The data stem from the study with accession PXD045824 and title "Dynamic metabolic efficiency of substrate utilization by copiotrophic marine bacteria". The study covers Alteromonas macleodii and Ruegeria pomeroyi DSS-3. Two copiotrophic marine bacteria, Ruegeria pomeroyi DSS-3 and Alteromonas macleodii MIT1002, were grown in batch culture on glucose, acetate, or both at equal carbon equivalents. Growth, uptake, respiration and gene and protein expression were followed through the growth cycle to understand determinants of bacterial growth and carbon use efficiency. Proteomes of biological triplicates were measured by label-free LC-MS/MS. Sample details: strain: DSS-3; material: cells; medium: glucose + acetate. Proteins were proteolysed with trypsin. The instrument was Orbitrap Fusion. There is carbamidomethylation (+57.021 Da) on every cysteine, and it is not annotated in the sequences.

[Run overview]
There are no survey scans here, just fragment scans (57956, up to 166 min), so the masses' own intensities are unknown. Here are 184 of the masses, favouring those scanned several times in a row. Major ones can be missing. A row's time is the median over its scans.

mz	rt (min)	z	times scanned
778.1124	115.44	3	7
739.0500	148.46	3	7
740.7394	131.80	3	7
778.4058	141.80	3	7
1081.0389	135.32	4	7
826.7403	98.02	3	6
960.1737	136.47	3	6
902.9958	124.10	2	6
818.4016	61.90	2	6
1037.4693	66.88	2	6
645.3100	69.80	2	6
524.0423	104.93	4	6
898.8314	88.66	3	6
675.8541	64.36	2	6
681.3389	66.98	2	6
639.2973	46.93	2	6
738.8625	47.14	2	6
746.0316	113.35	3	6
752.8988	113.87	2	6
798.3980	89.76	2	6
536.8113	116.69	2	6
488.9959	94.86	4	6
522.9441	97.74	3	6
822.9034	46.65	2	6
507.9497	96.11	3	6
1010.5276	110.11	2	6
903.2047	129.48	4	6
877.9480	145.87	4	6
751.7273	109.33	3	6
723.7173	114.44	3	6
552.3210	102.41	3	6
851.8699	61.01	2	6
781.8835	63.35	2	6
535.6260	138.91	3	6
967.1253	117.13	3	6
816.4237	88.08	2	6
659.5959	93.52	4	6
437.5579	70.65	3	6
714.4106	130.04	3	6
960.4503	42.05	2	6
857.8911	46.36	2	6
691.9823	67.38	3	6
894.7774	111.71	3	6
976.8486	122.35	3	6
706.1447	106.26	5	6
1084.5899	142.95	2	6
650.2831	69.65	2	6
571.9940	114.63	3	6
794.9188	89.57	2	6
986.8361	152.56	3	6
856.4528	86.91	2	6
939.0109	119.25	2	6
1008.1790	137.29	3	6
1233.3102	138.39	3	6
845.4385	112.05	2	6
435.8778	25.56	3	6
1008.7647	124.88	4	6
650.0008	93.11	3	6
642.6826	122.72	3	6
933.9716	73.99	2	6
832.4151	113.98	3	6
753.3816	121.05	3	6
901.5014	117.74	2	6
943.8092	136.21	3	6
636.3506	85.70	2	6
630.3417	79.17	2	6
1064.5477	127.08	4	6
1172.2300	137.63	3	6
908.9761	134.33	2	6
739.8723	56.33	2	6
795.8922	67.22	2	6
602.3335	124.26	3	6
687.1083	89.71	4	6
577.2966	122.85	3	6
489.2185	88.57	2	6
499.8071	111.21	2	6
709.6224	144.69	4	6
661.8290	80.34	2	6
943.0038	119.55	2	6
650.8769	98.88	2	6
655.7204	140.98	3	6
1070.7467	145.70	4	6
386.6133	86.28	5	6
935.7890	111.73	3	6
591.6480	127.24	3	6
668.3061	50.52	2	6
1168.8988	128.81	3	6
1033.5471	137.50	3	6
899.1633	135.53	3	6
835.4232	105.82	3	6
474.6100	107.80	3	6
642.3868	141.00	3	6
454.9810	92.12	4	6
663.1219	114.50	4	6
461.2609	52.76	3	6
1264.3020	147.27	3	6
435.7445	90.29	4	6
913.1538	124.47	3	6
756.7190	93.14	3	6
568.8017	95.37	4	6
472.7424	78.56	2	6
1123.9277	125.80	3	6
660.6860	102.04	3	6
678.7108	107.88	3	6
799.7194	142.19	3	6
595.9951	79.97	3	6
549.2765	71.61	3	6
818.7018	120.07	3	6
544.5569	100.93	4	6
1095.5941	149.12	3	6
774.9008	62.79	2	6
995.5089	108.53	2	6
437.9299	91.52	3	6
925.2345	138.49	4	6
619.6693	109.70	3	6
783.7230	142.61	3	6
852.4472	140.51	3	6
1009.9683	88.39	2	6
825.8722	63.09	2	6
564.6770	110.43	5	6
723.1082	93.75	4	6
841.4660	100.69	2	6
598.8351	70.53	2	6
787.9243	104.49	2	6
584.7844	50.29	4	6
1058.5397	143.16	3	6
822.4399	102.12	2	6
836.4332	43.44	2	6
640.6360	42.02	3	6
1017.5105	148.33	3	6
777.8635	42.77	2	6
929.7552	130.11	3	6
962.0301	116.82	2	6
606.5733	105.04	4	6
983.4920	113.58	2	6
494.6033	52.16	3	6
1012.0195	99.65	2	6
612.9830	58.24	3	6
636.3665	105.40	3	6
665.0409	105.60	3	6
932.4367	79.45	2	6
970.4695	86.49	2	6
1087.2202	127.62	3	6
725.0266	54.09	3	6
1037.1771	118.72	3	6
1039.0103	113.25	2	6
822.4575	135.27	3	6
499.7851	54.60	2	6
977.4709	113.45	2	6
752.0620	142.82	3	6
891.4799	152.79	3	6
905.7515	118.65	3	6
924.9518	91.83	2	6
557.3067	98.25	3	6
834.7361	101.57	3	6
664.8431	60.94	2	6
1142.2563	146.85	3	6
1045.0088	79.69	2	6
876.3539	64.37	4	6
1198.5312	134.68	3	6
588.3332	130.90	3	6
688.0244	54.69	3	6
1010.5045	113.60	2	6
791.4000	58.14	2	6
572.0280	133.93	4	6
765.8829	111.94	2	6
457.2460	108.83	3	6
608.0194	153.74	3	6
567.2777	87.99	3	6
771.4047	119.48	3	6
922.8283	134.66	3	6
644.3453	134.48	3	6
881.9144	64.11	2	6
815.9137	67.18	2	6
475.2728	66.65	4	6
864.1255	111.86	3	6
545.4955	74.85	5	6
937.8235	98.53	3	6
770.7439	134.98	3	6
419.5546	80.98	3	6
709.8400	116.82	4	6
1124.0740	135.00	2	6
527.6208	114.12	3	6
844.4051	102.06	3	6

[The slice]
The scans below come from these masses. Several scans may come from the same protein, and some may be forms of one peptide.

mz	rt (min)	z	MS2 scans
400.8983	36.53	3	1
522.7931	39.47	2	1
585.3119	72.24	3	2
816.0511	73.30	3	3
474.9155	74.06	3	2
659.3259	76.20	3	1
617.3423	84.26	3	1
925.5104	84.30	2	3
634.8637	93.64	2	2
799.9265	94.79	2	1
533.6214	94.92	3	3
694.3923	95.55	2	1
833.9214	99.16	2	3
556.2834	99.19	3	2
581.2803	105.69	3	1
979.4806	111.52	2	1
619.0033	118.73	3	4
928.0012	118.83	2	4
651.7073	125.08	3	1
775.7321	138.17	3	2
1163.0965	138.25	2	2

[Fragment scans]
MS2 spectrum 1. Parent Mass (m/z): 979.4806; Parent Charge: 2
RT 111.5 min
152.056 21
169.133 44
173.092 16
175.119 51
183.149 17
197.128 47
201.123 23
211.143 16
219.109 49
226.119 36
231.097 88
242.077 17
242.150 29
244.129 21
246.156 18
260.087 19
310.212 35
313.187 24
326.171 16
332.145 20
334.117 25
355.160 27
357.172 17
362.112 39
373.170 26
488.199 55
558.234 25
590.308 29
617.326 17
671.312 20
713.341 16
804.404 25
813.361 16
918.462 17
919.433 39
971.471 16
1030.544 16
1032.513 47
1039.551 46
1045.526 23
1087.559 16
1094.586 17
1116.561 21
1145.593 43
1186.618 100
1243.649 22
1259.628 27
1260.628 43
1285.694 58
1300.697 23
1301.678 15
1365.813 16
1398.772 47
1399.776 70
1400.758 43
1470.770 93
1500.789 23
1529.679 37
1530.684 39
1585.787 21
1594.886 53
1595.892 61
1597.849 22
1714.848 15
Top candidate: DKEDPIDILDVDNMAVR (99%)
Assignments:
175.12,y1
226.12,b2-H2O
244.13,b2
326.17,internal DPI
355.16,b3-H2O
373.17,b3
488.20,b4
590.31,y5
804.40,y7
813.36,b7
919.43,y8
1032.51,y9
1145.59,y10
1260.63,y11
1470.77,y13
1585.79,y14
1714.85,y15
Probably mixed in: SGGCPVLVFGIRPGNITPD (2+, m/z 978.50): y2 231.10, y3 332.15, b4 362.11, b6 558.23, y10 1039.55, b11 1087.56, y11 1186.62, y12 1285.69, y13 1398.77, y15 1594.89

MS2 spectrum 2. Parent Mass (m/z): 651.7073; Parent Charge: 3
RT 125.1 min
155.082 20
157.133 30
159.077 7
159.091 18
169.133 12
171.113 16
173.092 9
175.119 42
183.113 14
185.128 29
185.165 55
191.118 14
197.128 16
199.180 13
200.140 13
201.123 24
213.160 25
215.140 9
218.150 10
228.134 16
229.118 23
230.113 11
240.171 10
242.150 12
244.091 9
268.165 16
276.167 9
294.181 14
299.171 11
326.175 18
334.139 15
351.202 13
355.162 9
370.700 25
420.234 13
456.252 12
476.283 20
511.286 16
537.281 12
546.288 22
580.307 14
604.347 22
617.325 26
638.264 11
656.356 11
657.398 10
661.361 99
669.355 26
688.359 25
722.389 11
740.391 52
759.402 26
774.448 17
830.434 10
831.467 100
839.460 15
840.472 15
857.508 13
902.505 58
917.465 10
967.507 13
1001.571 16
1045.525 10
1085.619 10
Top candidate: IVPGITAASAAVAGIGQSLTR (99%)
Assignments:
175.12,y1
185.17,a2
213.16,b2
228.13,internal VAG
230.11,internal AAS
242.15,internal AAV
268.17,internal PGI
276.17,y2
299.17,internal IGQ
476.28,y4
511.29,internal PGITAA
604.35,y5
661.36,y6
774.45,y7
831.47,y8
902.51,y9
1001.57,y10

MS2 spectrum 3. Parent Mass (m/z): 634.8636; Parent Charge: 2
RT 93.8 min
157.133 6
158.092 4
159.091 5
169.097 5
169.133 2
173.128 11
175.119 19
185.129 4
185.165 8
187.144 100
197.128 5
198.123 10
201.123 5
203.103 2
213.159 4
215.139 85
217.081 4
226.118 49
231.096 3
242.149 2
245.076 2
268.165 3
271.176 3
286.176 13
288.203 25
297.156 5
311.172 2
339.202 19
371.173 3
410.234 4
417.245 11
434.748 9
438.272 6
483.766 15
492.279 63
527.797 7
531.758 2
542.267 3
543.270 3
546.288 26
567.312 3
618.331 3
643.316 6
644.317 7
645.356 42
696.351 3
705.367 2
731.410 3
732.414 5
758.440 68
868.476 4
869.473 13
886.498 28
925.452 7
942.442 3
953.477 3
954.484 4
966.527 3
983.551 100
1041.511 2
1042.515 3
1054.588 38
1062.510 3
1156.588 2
Top candidate: TLAPQLVEELR (99%)
Assignments:
157.13,internal LA-CO
158.09,y1-NH3
169.10,internal AP
175.12,y1
185.13,internal LA
185.17,internal LV-CO
187.14,a2
197.13,b2-H2O
198.12,internal PQ-CO
213.16,internal LV
215.14,b2
226.12,internal PQ
242.15,internal QL
268.17,b3-H2O
271.18,y2-NH3
286.18,b3
288.20,y2
297.16,internal APQ
339.20,internal PQL
417.25,y3
434.75,y7-H2O^2
438.27,internal PQLV
483.77,y8-NH3^2
492.28,y8^2
527.80,y9^2
546.29,y4
567.31,internal PQLVE
645.36,y5
696.35,internal PQLVEE
758.44,y6
869.47,y7-NH3
886.50,y7
966.53,y8-NH3
983.55,y8
1054.59,y9

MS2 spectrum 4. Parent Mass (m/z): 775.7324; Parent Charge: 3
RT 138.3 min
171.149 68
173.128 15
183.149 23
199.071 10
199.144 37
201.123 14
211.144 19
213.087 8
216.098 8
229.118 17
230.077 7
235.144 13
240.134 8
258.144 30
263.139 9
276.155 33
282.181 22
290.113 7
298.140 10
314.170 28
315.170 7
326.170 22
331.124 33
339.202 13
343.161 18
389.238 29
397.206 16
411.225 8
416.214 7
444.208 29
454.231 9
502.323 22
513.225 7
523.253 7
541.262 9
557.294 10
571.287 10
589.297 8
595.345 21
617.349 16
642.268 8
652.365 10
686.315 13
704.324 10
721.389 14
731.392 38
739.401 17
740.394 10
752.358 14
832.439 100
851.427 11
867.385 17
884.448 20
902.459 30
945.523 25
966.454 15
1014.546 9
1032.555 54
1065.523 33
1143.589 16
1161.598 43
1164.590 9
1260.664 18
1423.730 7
Top candidate: VVDPLAGSYYVESLTNDLIEK (99%)
Assignments:
171.15,a2
173.13,internal SL-CO
183.15,internal PL-CO
199.14,b2
201.12,internal SL
211.14,internal PL
213.09,internal DP
216.10,internal TN
229.12,internal VE
230.08,internal ND
235.14,internal YV-CO
258.14,y2-H2O
263.14,internal YV
276.16,y2
282.18,internal PLA
314.17,b3
326.17,internal DPL
331.12,internal TND
339.20,internal PLAG
343.16,internal NDL
389.24,y3
397.21,internal DPLA
411.23,b4
416.21,internal SLTN
444.21,internal LTND
502.32,y4
589.30,internal PLAGSY
595.35,b6
617.35,y5
652.37,b7
721.39,b8-H2O
731.39,y6
739.40,b8
832.44,y7
884.45,b9-H2O
902.46,b9
945.52,y8
1014.55,y9-H2O
1032.56,y9
1065.52,b10
1143.59,y10-H2O
1161.60,y10
1164.59,b11
1260.66,y11
1423.73,y12

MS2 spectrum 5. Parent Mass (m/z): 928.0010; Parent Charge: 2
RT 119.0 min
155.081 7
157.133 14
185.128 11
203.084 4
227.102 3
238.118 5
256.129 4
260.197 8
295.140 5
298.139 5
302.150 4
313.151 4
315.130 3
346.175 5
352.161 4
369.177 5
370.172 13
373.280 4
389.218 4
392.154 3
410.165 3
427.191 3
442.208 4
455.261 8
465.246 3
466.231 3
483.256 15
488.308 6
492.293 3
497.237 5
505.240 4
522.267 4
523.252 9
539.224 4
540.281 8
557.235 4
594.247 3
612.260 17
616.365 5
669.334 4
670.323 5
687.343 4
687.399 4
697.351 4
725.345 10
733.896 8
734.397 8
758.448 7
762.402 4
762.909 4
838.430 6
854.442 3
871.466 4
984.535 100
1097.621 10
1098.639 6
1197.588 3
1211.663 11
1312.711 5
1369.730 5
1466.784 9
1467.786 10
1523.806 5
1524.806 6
Top candidate: AIFGPGTNIPEAAQDILK (99%)
Assignments:
155.08,internal GP
157.13,a2
185.13,b2
227.10,internal PE
238.12,internal PGT-H2O
256.13,internal PGT
260.20,y2
298.14,internal PEA
302.15,internal FGP
313.15,internal GPGT
315.13,internal AQD
369.18,internal PEAA
370.17,internal PGTN
373.28,y3
389.22,b4
483.26,internal PGTNI
488.31,y4
497.24,internal PEAAQ
612.26,internal PEAAQD
616.37,y5
687.40,y6
733.90,y14^2
734.40,y14^2 iso1
762.40,y15^2
762.91,y15^2 iso1
854.44,b9-NH3
871.47,b9
984.54,y9
1097.62,y10
1211.66,y11
1312.71,y12
1369.73,y13
1466.78,y14
1467.79,y14 iso1
1523.81,y15
1524.81,y15 iso1

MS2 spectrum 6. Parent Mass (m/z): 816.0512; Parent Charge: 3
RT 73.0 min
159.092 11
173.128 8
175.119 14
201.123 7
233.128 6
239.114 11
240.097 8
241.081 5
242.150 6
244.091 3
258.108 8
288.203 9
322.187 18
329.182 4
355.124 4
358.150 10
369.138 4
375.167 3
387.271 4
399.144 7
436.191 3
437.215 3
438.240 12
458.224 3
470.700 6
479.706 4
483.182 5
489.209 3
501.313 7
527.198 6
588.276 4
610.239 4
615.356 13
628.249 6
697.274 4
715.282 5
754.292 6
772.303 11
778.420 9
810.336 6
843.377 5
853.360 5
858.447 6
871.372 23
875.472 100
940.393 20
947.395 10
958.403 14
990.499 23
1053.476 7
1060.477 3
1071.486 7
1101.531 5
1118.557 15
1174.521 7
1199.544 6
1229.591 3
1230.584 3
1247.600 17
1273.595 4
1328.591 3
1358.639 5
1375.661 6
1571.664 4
Top candidate: THCQTSGVSLQEQDPYNNVIR (99%)
Assignments:
173.13,internal SL-CO
175.12,y1
201.12,internal SL
239.11,b2
240.10,internal QE-H2O
242.15,internal LQ
244.09,internal QD
258.11,internal QE
288.20,y2
329.18,internal SLQ
375.17,internal PYN
387.27,y3
399.14,b3
436.19,b8^2
438.24,y7^2
458.22,internal SLQE
470.70,b9-H2O^2
479.71,b9^2
489.21,internal PYNN
501.31,y4
527.20,b4
588.28,internal PYNNV
610.24,b5-H2O
615.36,y5
628.25,b5
697.27,b6-H2O
715.28,b6
754.29,b7-H2O
772.30,b7
778.42,y6
843.38,a8
853.36,b8-H2O
858.45,y7-NH3
871.37,b8
875.47,y7
940.39,b9-H2O
958.40,b9
990.50,y8
1053.48,b10-H2O
1071.49,b10
1101.53,y9-NH3
1118.56,y9
1199.54,b11
1229.59,y10-H2O
1230.58,y10-NH3
1247.60,y10
1328.59,b12
1358.64,y11-NH3
1375.66,y11
1571.66,b14

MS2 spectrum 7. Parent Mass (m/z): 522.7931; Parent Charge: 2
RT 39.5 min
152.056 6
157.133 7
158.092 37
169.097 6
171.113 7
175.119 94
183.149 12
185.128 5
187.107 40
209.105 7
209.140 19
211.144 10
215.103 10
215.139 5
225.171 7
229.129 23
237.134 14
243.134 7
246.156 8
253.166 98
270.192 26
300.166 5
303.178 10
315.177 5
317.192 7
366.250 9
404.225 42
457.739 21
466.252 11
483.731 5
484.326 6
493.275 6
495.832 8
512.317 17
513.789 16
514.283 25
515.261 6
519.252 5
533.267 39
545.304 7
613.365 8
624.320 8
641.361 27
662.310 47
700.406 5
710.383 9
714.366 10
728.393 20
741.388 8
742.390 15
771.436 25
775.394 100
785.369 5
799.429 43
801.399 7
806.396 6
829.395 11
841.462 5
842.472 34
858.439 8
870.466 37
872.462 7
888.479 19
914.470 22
Top candidate: LRIEESAAR (99%)
Assignments:
158.09,y1-NH3
175.12,y1
215.14,internal IE-CO
229.13,y2-NH3
243.13,internal IE
246.16,y2
253.17,b2-NH3
270.19,b2
300.17,y3-NH3
317.19,y3
366.25,b3-NH3
404.23,y4
457.74,y8-NH3^2
466.25,y8^2
484.33,a4
512.32,b4
513.79,prec-H2O^2
514.28,prec-NH3^2
515.26,y5-H2O
533.27,y5
613.37,a5
641.36,b5
662.31,y6
710.38,b6-H2O
728.39,b6
771.44,a7
775.39,y7
799.43,b7
842.47,a8
870.47,b8
914.47,y8-NH3

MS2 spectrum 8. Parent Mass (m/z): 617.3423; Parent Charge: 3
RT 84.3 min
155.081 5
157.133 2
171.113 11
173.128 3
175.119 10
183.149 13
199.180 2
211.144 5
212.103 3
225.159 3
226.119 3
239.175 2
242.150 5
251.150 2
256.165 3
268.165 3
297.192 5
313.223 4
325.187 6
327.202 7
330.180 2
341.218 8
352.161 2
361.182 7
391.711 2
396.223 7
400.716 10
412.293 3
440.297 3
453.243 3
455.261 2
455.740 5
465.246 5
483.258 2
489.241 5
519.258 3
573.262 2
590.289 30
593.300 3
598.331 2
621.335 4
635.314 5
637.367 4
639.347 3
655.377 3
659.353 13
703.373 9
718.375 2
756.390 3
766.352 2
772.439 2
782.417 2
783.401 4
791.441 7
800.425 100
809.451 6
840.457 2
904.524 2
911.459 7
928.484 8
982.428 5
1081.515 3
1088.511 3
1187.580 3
Top candidate: VAIGVGTGPGLQPITQGER (99%)
Assignments:
155.08,internal GP
171.11,b2
175.12,y1
183.15,internal PI-CO
211.14,internal PI
212.10,internal GPG
226.12,internal QP
242.15,internal LQ
268.17,internal PGL
313.22,a4
325.19,internal GPGL
327.20,internal IGVG
341.22,b4
361.18,y3
391.71,y7-H2O^2
396.22,internal PGLQ
400.72,y7^2
455.74,y8-H2O^2
489.24,y4
573.26,y5-NH3
590.29,y5
598.33,y11^2
637.37,b8-H2O
655.38,b8
703.37,y6
782.42,y7-H2O
783.40,y7-NH3
791.44,b10-H2O
800.43,y7
809.45,b10
840.46,y17^2
904.52,b11-H2O
911.46,y8-NH3
928.48,y8

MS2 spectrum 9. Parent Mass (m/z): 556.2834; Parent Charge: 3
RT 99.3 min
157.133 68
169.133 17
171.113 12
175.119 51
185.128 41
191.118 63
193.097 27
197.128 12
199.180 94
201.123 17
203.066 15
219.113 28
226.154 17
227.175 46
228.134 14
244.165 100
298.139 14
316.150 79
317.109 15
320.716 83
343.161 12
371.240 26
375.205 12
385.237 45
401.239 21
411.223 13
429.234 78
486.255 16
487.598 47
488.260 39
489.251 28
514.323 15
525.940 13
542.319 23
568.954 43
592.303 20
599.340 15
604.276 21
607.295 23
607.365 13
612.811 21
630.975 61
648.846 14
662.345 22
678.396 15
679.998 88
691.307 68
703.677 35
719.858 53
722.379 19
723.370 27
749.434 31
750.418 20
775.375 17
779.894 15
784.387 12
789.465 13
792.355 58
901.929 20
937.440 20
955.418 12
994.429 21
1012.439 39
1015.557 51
Top candidate: IISDIIGYTSDNMPK (99%)
Assignments:
199.18,a2
226.15,y2-H2O
227.18,b2
244.17,y2
298.14,internal ISD-H2O
316.15,internal ISD
317.11,internal SDN
375.21,y3
401.24,a4
411.22,b4-H2O
429.23,b4
489.25,y4
514.32,a5
542.32,b5
604.28,y5
691.31,y6
792.36,y7
955.42,y8
994.43,y9-H2O
1012.44,y9

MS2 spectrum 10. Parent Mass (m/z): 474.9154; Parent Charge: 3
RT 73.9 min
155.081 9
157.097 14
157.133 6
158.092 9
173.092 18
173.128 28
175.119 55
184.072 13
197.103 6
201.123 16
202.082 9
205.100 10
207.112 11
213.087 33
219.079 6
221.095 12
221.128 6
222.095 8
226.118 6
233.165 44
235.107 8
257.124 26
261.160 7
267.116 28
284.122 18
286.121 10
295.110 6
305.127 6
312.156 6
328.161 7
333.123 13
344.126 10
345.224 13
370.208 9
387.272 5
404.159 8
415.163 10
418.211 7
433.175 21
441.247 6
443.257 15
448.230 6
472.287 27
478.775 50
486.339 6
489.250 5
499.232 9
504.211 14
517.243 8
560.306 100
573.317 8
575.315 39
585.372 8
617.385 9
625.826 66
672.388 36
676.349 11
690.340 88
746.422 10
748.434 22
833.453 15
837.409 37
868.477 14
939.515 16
Top candidate: ATMYAGRPWTIR (99%)
Assignments:
155.08,b2-H2O
158.09,y1-NH3
173.09,b2
175.12,y1
286.12,b3-H2O
443.26,y7^2
448.23,internal YAGR
478.78,y8^2
560.31,y9^2
625.83,y10^2
672.39,y5
676.35,y11^2
868.48,y7-NH3
939.52,y8-NH3
Probably mixed in: LSEMVLVR (2+, m/z 473.77): b2 201.12, y3 387.27, y4 486.34, y6 746.42, y7 833.45

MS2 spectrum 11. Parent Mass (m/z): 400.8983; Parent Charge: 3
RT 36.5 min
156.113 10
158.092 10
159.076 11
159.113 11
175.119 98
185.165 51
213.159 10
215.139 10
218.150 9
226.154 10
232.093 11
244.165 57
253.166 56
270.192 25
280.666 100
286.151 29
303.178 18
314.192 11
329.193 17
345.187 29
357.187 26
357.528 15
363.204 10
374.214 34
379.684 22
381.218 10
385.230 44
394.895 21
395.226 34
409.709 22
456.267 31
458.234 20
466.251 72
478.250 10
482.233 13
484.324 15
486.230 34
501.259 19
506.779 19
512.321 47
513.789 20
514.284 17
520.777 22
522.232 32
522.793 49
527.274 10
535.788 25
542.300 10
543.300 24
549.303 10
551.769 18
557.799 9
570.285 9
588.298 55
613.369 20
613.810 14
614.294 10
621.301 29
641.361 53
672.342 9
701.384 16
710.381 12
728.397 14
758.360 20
Against scan 7, the neutral mass is about 156.10 Da heavier. Shared peaks include that scan's b2, b4, b5, b6 and y1.
Top candidate: LRIEESAARR (99%)
Assignments:
158.09,y1-NH3
159.08,internal SA
175.12,y1
253.17,b2-NH3
270.19,b2
280.67,y5^2
314.19,y2-NH3
345.19,y6^2
363.20,y9^3
385.23,y3-NH3
394.90,prec-H2O^3
395.23,prec-NH3^3
409.71,y7^2
456.27,y4-NH3
466.25,y8^2
484.32,a4
512.32,b4
513.79,b9^2
535.79,y9-NH3^2
543.30,y5-NH3
613.37,a5
641.36,b5
672.34,y6-NH3
710.38,b6-H2O
728.40,b6

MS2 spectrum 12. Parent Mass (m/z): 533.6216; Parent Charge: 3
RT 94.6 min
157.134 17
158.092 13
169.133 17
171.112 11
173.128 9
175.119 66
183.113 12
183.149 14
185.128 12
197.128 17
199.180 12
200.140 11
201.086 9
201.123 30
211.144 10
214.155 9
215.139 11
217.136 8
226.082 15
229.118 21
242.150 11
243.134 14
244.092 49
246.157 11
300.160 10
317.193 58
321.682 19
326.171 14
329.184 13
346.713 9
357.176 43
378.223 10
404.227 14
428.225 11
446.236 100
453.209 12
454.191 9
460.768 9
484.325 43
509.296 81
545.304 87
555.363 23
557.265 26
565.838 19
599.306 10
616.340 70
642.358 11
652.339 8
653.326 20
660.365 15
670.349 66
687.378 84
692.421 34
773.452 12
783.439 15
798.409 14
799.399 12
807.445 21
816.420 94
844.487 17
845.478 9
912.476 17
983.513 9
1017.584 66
Top candidate: AKEGGNLLEAAVEAAR (99%)
Assignments:
158.09,y1-NH3
171.11,internal AV
175.12,y1
183.11,b2-NH3
200.14,b2
201.09,internal EA
201.12,internal VE-CO
215.14,internal LE-CO
226.08,internal EGG-H2O
229.12,internal VE
242.15,internal AAV
243.13,internal LE
244.09,internal EGG
246.16,y2
300.16,y6-NH3^2
317.19,y3
329.18,b3
428.23,y4-H2O
446.24,y4
545.30,y5
557.27,b6
616.34,y6
642.36,a7
652.34,b7-H2O
653.33,b7-NH3
670.35,b7
687.38,y7
783.44,b8
798.41,y8-H2O
799.40,y8-NH3
816.42,y8
912.48,b9
983.51,b10

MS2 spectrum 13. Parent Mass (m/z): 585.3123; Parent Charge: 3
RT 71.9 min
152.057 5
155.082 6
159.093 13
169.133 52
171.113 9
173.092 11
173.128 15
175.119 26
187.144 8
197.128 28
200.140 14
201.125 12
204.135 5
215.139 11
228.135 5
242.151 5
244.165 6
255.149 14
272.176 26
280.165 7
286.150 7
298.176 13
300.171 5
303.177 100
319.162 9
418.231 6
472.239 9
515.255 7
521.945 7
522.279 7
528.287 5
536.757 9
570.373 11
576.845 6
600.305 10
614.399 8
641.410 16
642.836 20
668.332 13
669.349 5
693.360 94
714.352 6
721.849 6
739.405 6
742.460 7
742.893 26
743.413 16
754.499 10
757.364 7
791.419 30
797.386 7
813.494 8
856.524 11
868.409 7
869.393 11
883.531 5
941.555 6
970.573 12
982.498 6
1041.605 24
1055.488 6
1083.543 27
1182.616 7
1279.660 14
Top candidate: ATPVTLVENASRPDQR (99%)
Assignments:
155.08,b2-H2O
173.09,b2
175.12,y1
242.15,a3
280.17,internal TPV-H2O
286.15,y2-NH3
298.18,internal TPV
303.18,y2
472.24,y8^2
515.26,y4
536.76,y9^2
642.84,y11^2
693.36,y12^2
742.89,y13^2
791.42,y14^2
1055.49,y9-NH3

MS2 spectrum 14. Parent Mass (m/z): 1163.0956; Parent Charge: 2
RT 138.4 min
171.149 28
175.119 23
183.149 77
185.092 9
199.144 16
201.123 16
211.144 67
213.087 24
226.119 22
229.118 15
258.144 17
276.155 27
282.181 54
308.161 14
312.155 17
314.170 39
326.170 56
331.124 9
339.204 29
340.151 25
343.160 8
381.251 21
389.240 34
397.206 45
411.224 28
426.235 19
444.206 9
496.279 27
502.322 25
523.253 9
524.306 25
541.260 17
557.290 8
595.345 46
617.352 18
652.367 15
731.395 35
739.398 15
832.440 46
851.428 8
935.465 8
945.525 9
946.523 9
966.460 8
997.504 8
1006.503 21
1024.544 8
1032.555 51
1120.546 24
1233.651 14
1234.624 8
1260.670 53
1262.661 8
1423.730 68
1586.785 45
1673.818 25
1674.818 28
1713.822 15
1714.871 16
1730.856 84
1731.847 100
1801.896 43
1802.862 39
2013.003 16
The same neutral mass as scan 4, in a different charge state and at about the same time. The peaks in common include that scan's y4, y5, y6, y7, y8, y9, y11 and y12.
Top candidate: VVDPLAGSYYVESLTNDLIEK (99%)
Assignments:
171.15,a2
183.15,internal PL-CO
185.09,internal DP-CO
199.14,b2
201.12,internal SL
211.14,internal PL
213.09,internal DP
229.12,internal VE
258.14,y2-H2O
276.16,y2
282.18,internal PLA
312.16,internal VDP
314.17,b3
326.17,internal DPL
331.12,internal TND
339.20,internal PLAG
343.16,internal NDL
389.24,y3
397.21,internal DPLA
411.22,b4
426.24,internal PLAGS
444.21,internal LTND
502.32,y4
524.31,b5
595.35,b6
617.35,y5
652.37,b7
731.40,y6
739.40,b8
832.44,y7
945.53,y8
946.52,y8 iso1
997.50,y18-H2O^2
1006.50,y18^2
1032.56,y9
1260.67,y11
1423.73,y12
1586.79,y13
1673.82,y14
1674.82,y14 iso1
1713.82,y15-NH3
1730.86,y15
1731.85,y15 iso1
1801.90,y16

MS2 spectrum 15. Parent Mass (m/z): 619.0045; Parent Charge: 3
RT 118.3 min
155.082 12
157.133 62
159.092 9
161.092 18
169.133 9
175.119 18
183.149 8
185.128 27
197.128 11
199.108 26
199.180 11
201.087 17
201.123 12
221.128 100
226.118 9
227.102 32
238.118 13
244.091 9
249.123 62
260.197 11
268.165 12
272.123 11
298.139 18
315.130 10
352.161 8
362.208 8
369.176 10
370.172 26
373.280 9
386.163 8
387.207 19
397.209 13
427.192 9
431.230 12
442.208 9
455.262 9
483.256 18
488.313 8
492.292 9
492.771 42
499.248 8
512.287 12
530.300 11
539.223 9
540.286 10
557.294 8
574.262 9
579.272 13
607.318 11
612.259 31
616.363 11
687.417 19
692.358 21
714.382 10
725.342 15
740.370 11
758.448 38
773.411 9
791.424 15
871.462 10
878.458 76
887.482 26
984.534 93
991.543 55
Same neutral mass as scan 5, in a different charge state. The peaks in common include that scan's b2, b9, y2, y3, y4, y5 and y9.
Top candidate: AIFGPGTNIPEAAQDILK (99%)
Assignments:
157.13,a2
185.13,b2
260.20,y2
272.12,internal EAA
298.14,internal PEA
315.13,internal AQD
369.18,internal PEAA
370.17,internal PGTN
373.28,y3
483.26,internal PGTNI
488.31,y4
492.77,y9^2
612.26,internal PEAAQD
616.36,y5
740.37,b8-H2O
758.45,y7
871.46,b9
887.48,y8
984.53,y9

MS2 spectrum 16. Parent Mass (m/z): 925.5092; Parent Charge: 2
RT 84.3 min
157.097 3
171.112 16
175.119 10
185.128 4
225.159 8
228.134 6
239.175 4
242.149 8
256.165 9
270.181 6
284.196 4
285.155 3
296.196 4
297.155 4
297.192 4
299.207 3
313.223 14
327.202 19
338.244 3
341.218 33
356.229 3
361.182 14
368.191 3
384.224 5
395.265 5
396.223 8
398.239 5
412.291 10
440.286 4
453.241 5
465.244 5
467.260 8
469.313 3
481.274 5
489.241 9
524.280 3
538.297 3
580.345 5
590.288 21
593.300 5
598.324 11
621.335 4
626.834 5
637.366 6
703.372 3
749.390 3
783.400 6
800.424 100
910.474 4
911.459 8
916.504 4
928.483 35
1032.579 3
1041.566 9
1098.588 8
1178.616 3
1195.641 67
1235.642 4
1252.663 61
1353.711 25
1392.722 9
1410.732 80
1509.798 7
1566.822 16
Same neutral mass as scan 8, at another charge and at about the same time. The peaks in common include scan 8's y1, y3, y4, y5, y6, y7, y8 and y11^2.
Top candidate: VAIGVGTGPGLQPITQGER (99%)
Assignments:
157.10,internal GV
171.11,b2
175.12,y1
185.13,internal AI
242.15,internal LQ
270.18,internal IGV
284.20,b3
313.22,a4
327.20,internal IGVG
341.22,b4
361.18,y3
396.22,internal PGLQ
412.29,a5
440.29,b5
489.24,y4
580.35,b7-H2O
590.29,y5
598.32,y11^2
626.83,y12^2
637.37,b8-H2O
703.37,y6
783.40,y7-NH3
800.42,y7
910.47,y8-H2O
911.46,y8-NH3
916.50,prec-H2O^2
928.48,y8
1032.58,b12-H2O
1041.57,y9
1098.59,y10
1178.62,y11-NH3
1195.64,y11
1235.64,y12-NH3
1252.66,y12
1353.71,y13
1392.72,y14-H2O
1410.73,y14
1509.80,y15
1566.82,y16

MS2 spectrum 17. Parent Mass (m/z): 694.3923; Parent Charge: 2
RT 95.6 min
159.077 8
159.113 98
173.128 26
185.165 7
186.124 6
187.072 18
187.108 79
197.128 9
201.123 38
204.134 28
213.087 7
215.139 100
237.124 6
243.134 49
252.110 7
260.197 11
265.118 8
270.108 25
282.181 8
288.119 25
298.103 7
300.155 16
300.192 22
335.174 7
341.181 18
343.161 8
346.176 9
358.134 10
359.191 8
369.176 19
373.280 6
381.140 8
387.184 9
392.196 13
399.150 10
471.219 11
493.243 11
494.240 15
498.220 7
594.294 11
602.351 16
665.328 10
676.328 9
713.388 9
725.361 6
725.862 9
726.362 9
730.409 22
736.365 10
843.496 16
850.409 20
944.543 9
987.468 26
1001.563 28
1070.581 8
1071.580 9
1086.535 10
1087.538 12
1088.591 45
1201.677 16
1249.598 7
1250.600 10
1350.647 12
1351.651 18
Top candidate: SVLSGTIQNDILK (99%)
Assignments:
159.11,a2
187.11,b2
260.20,y2
282.18,b3-H2O
300.19,b3
343.16,internal NDI
358.13,internal QND
359.19,internal LSGT
373.28,y3
471.22,internal IQND
602.35,y5
713.39,y6-NH3
730.41,y6
843.50,y7
944.54,y8
1001.56,y9
1070.58,y10-H2O
1071.58,y10-H2O iso1
1088.59,y10
1201.68,y11
Probably mixed in: LEGETVVTYVHNAATTGMGK (3+, m/z 693.34): y2 204.13, b2 243.13, b3 300.16, y3 335.17, y4 392.20, y5 493.24, y6 594.29, y7 665.33, y8 736.37, y9 850.41, y10 987.47, y11 1086.54, y12 1249.60, y13 1350.65

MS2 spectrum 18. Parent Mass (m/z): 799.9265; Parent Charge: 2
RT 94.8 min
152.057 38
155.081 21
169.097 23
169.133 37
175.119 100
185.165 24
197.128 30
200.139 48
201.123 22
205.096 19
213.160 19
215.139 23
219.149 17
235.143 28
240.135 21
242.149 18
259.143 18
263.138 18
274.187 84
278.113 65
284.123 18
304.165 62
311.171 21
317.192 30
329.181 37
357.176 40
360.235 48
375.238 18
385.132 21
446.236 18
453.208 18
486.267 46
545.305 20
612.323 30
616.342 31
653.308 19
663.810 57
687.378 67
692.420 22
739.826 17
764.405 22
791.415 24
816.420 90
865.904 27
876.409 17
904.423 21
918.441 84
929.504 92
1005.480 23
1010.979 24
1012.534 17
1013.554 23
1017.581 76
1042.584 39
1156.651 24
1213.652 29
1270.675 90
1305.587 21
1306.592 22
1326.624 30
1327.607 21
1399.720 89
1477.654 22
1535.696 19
Same neutral mass as scan 12, in a different charge state and at about the same time. Shared peaks include that scan's b3, y1, y3, y4, y5, y6, y7 and y8.
Top candidate: AKEGGNLLEAAVEAAR (99%)
Assignments:
175.12,y1
200.14,b2
242.15,internal AAV
311.17,b3-H2O
317.19,y3
329.18,b3
446.24,y4
545.31,y5
616.34,y6
687.38,y7
764.41,y15^2
791.42,prec-NH3^2
816.42,y8
929.50,y9
1042.58,y10
1213.65,y12
1270.68,y13
1399.72,y14
Probably mixed in: VGFVYVGPVGDGGWTYEHDKGR (3+, m/z 799.05): b3 304.17, y3 360.24, y5 612.32, y7 904.42, y8 1005.48, y11 1305.59

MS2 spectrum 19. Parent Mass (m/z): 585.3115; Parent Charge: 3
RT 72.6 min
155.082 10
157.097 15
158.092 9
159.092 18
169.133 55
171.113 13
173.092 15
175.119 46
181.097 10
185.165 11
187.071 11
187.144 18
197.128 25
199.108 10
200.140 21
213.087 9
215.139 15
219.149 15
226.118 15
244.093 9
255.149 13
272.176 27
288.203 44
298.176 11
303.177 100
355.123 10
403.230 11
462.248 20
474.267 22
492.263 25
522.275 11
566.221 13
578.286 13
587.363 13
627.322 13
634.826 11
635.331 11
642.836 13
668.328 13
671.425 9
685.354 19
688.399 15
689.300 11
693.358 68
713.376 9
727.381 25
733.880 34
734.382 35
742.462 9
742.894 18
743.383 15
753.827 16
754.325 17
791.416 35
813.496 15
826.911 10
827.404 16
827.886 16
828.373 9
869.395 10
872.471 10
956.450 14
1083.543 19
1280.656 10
The same precursor as scan 13. Shared peaks include that scan's b2, y1, y2, y11^2, y12^2, y13^2 and y14^2.
Top candidate: ATPVTLVENASRPDQR (90%)
Assignments:
155.08,b2-H2O
158.09,y1-NH3
173.09,b2
175.12,y1
298.18,internal TPV
303.18,y2
642.84,y11^2
693.36,y12^2
734.38,y13-NH3^2
742.89,y13^2
791.42,y14^2

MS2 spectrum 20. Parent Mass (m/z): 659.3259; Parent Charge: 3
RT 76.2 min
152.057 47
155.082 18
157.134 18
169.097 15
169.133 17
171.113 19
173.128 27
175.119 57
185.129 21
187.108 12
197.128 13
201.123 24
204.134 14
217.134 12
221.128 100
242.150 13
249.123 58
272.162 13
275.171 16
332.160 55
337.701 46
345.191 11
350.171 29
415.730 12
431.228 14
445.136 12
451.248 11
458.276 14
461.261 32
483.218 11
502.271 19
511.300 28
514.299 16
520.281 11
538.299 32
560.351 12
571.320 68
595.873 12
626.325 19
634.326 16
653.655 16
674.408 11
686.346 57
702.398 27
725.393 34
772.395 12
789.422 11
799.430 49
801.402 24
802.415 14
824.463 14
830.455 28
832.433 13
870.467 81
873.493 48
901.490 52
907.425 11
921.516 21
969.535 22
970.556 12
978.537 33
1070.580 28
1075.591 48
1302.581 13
Top candidate: ASRDEAACAAALDELTRR (60%); alternatively something else (40%)
Assignments:
175.12,y1
337.70,y5^2
653.66,prec-NH3^3
772.40,y6-NH3
789.42,y6
1302.58,b13
Probably mixed in: STRLPFQAPGPVVDHGGIK (3+, m/z 659.36): b3 345.19, b4 458.28, y5 511.30, y6 626.33, b6 702.40, y7 725.39, y8 824.46, b7 830.46, b8 901.49, y9 921.52, y10 978.54, y11 1075.59

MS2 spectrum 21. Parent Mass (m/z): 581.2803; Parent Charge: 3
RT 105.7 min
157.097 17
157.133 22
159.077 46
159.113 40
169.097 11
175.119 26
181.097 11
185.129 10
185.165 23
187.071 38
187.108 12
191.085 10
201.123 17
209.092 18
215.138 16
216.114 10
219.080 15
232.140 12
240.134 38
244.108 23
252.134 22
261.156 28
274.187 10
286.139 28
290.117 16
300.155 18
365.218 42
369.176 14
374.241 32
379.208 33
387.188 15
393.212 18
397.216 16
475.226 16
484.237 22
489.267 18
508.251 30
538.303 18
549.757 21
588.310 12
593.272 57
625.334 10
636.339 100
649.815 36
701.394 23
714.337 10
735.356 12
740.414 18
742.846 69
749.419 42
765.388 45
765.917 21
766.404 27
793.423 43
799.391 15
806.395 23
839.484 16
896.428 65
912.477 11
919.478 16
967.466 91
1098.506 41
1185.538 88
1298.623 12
Top candidate: ASVGEISMAMEKEFGR (99%)
Assignments:
157.10,internal VG
159.08,b2
159.11,internal SV-CO
169.10,internal SV-H2O
175.12,y1
187.07,internal GE
187.11,internal SV
191.09,internal SM-CO
201.12,internal IS
219.08,internal SM
232.14,y2
240.13,b3-H2O
286.14,internal VGE
290.12,internal SMA
300.16,internal GEI
369.18,internal EKE-H2O
379.21,y3
387.19,internal EKE
475.23,y8-H2O^2
484.24,y8^2
508.25,y4
549.76,y9^2
593.27,y10^2
636.34,y5
649.82,y11^2
714.34,y12^2
742.85,y13^2
765.39,y6
896.43,y7
967.47,y8
1098.51,y9
1185.54,y10
1298.62,y11

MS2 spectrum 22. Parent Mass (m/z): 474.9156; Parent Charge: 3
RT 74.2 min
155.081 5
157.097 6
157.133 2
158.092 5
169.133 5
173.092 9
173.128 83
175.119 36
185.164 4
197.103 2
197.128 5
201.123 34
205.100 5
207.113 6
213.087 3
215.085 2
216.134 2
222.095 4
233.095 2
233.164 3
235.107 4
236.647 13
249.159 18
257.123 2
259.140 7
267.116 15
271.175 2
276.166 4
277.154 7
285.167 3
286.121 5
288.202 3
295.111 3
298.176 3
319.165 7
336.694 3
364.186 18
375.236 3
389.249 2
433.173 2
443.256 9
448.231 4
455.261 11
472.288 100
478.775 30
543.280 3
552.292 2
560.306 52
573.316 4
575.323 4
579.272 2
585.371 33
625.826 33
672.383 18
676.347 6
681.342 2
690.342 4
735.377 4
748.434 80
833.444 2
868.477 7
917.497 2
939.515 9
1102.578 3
The same precursor as scan 10 and at about the same time. Shared peaks include scan 10's b2, y1, y5, y7^2, y8^2, y9^2, y10^2 and y11^2.
Top candidate: ATMYAGRPWTIR (99%)
Assignments:
155.08,b2-H2O
158.09,y1-NH3
173.09,b2
175.12,y1
271.18,y2-NH3
285.17,internal AGR
286.12,b3-H2O
288.20,y2
336.69,y5^2
389.25,y3
443.26,y7^2
448.23,internal YAGR
478.78,y8^2
560.31,y9^2
575.32,y4
625.83,y10^2
672.38,y5
676.35,y11^2
868.48,y7-NH3
939.52,y8-NH3
1102.58,y9-NH3
Probably mixed in: SLYLPVTR (2+, m/z 474.78): b2 201.12, y2 276.17, b3 364.19, y3 375.24, y4 472.29, y5 585.37, y6 748.43

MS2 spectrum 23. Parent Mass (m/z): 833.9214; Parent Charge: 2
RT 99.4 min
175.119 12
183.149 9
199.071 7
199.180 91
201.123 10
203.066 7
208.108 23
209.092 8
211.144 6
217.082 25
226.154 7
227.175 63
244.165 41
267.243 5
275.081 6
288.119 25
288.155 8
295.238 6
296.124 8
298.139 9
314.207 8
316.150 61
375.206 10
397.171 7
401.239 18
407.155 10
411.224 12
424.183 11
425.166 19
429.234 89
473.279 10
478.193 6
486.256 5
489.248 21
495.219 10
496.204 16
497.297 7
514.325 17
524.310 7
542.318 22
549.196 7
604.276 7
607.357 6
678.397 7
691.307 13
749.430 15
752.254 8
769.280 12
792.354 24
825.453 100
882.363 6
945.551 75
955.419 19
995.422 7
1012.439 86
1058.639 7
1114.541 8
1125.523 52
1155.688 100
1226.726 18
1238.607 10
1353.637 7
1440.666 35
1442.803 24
The same neutral mass as scan 9, in a different charge state and at about the same time. The peaks in common include scan 9's y2, y3, y4, y5, y6, y7, y8 and y9.
Top candidate: IISDIIGYTSDNMPK (99%)
Assignments:
199.18,a2
201.12,internal IS
203.07,internal SD
226.15,y2-H2O
227.18,b2
244.17,y2
298.14,internal ISD-H2O
314.21,b3
316.15,internal ISD
375.21,y3
401.24,a4
411.22,b4-H2O
429.23,b4
489.25,y4
514.33,a5
524.31,b5-H2O
542.32,b5
604.28,y5
691.31,y6
792.35,y7
955.42,y8
1012.44,y9
1125.52,y10
1238.61,y11
1353.64,y12
1440.67,y13

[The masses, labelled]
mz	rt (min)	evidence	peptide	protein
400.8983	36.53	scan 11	LRIEESAARR	Methylmalonyl-CoA mutase (Q5LUE9)
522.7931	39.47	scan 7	LRIEESAAR	Methylmalonyl-CoA mutase (Q5LUE9)
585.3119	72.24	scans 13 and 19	ATPVTLVENASRPDQR	cobA-1
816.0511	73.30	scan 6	THCQTSGVSLQEQDPYNNVIR	Methylmalonyl-CoA mutase (Q5LUE9)
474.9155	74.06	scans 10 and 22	ATMYAGRPWTIR	Methylmalonyl-CoA mutase (Q5LUE9)
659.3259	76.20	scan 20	ASRDEAACAAALDELTRR (uncertain)	Methylmalonyl-CoA mutase (Q5LUE9), if the peptide is right
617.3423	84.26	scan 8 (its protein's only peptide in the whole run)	VAIGVGTGPGLQPITQGER	Microcystin dependent protein, putative (Q5LW60) (rests on one peptide)
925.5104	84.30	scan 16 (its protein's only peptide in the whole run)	VAIGVGTGPGLQPITQGER	Microcystin dependent protein, putative (Q5LW60) (rests on one peptide)
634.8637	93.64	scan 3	TLAPQLVEELR	Methylmalonyl-CoA mutase (Q5LUE9)
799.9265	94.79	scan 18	AKEGGNLLEAAVEAAR	Methylmalonyl-CoA mutase (Q5LUE9)
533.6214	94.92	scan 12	AKEGGNLLEAAVEAAR	Methylmalonyl-CoA mutase (Q5LUE9)
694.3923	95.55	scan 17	SVLSGTIQNDILK	Methylmalonyl-CoA mutase (Q5LUE9)
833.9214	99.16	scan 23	IISDIIGYTSDNMPK	Methylmalonyl-CoA mutase (Q5LUE9)
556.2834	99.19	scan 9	IISDIIGYTSDNMPK	Methylmalonyl-CoA mutase (Q5LUE9)
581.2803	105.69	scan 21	ASVGEISMAMEKEFGR	Methylmalonyl-CoA mutase (Q5LUE9)
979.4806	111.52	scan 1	DKEDPIDILDVDNMAVR	Methylmalonyl-CoA mutase (Q5LUE9)
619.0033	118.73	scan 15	AIFGPGTNIPEAAQDILK	Methylmalonyl-CoA mutase (Q5LUE9)
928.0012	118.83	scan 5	AIFGPGTNIPEAAQDILK	Methylmalonyl-CoA mutase (Q5LUE9)
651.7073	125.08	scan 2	IVPGITAASAAVAGIGQSLTR	cobA-1
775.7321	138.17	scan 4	VVDPLAGSYYVESLTNDLIEK	Methylmalonyl-CoA mutase (Q5LUE9)
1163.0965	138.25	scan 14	VVDPLAGSYYVESLTNDLIEK	Methylmalonyl-CoA mutase (Q5LUE9)

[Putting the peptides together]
- Scans 1, 3, 4, 5, 6, 7, 9, 10, 11, 12, 14, 15, 17, 18, 21, 22 and 23: 12 peptides of Methylmalonyl-CoA mutase (SPO1105, Q5LUE9). These scans cover residues 63-74, 177-189, 207-221, 314-334, 386-406, 431-440, 460-476, 506-521, 524-539, 644-654 and 684-701 of its 709 residues. Scan 20 may belong here too.
- Scans 2, 13 and 19: 2 peptides of uroporphyrinogen-III C-methyltransferase (cobA-1, Q5LQ64). These scans cover residues 121-141 and 198-213 of its 258 residues.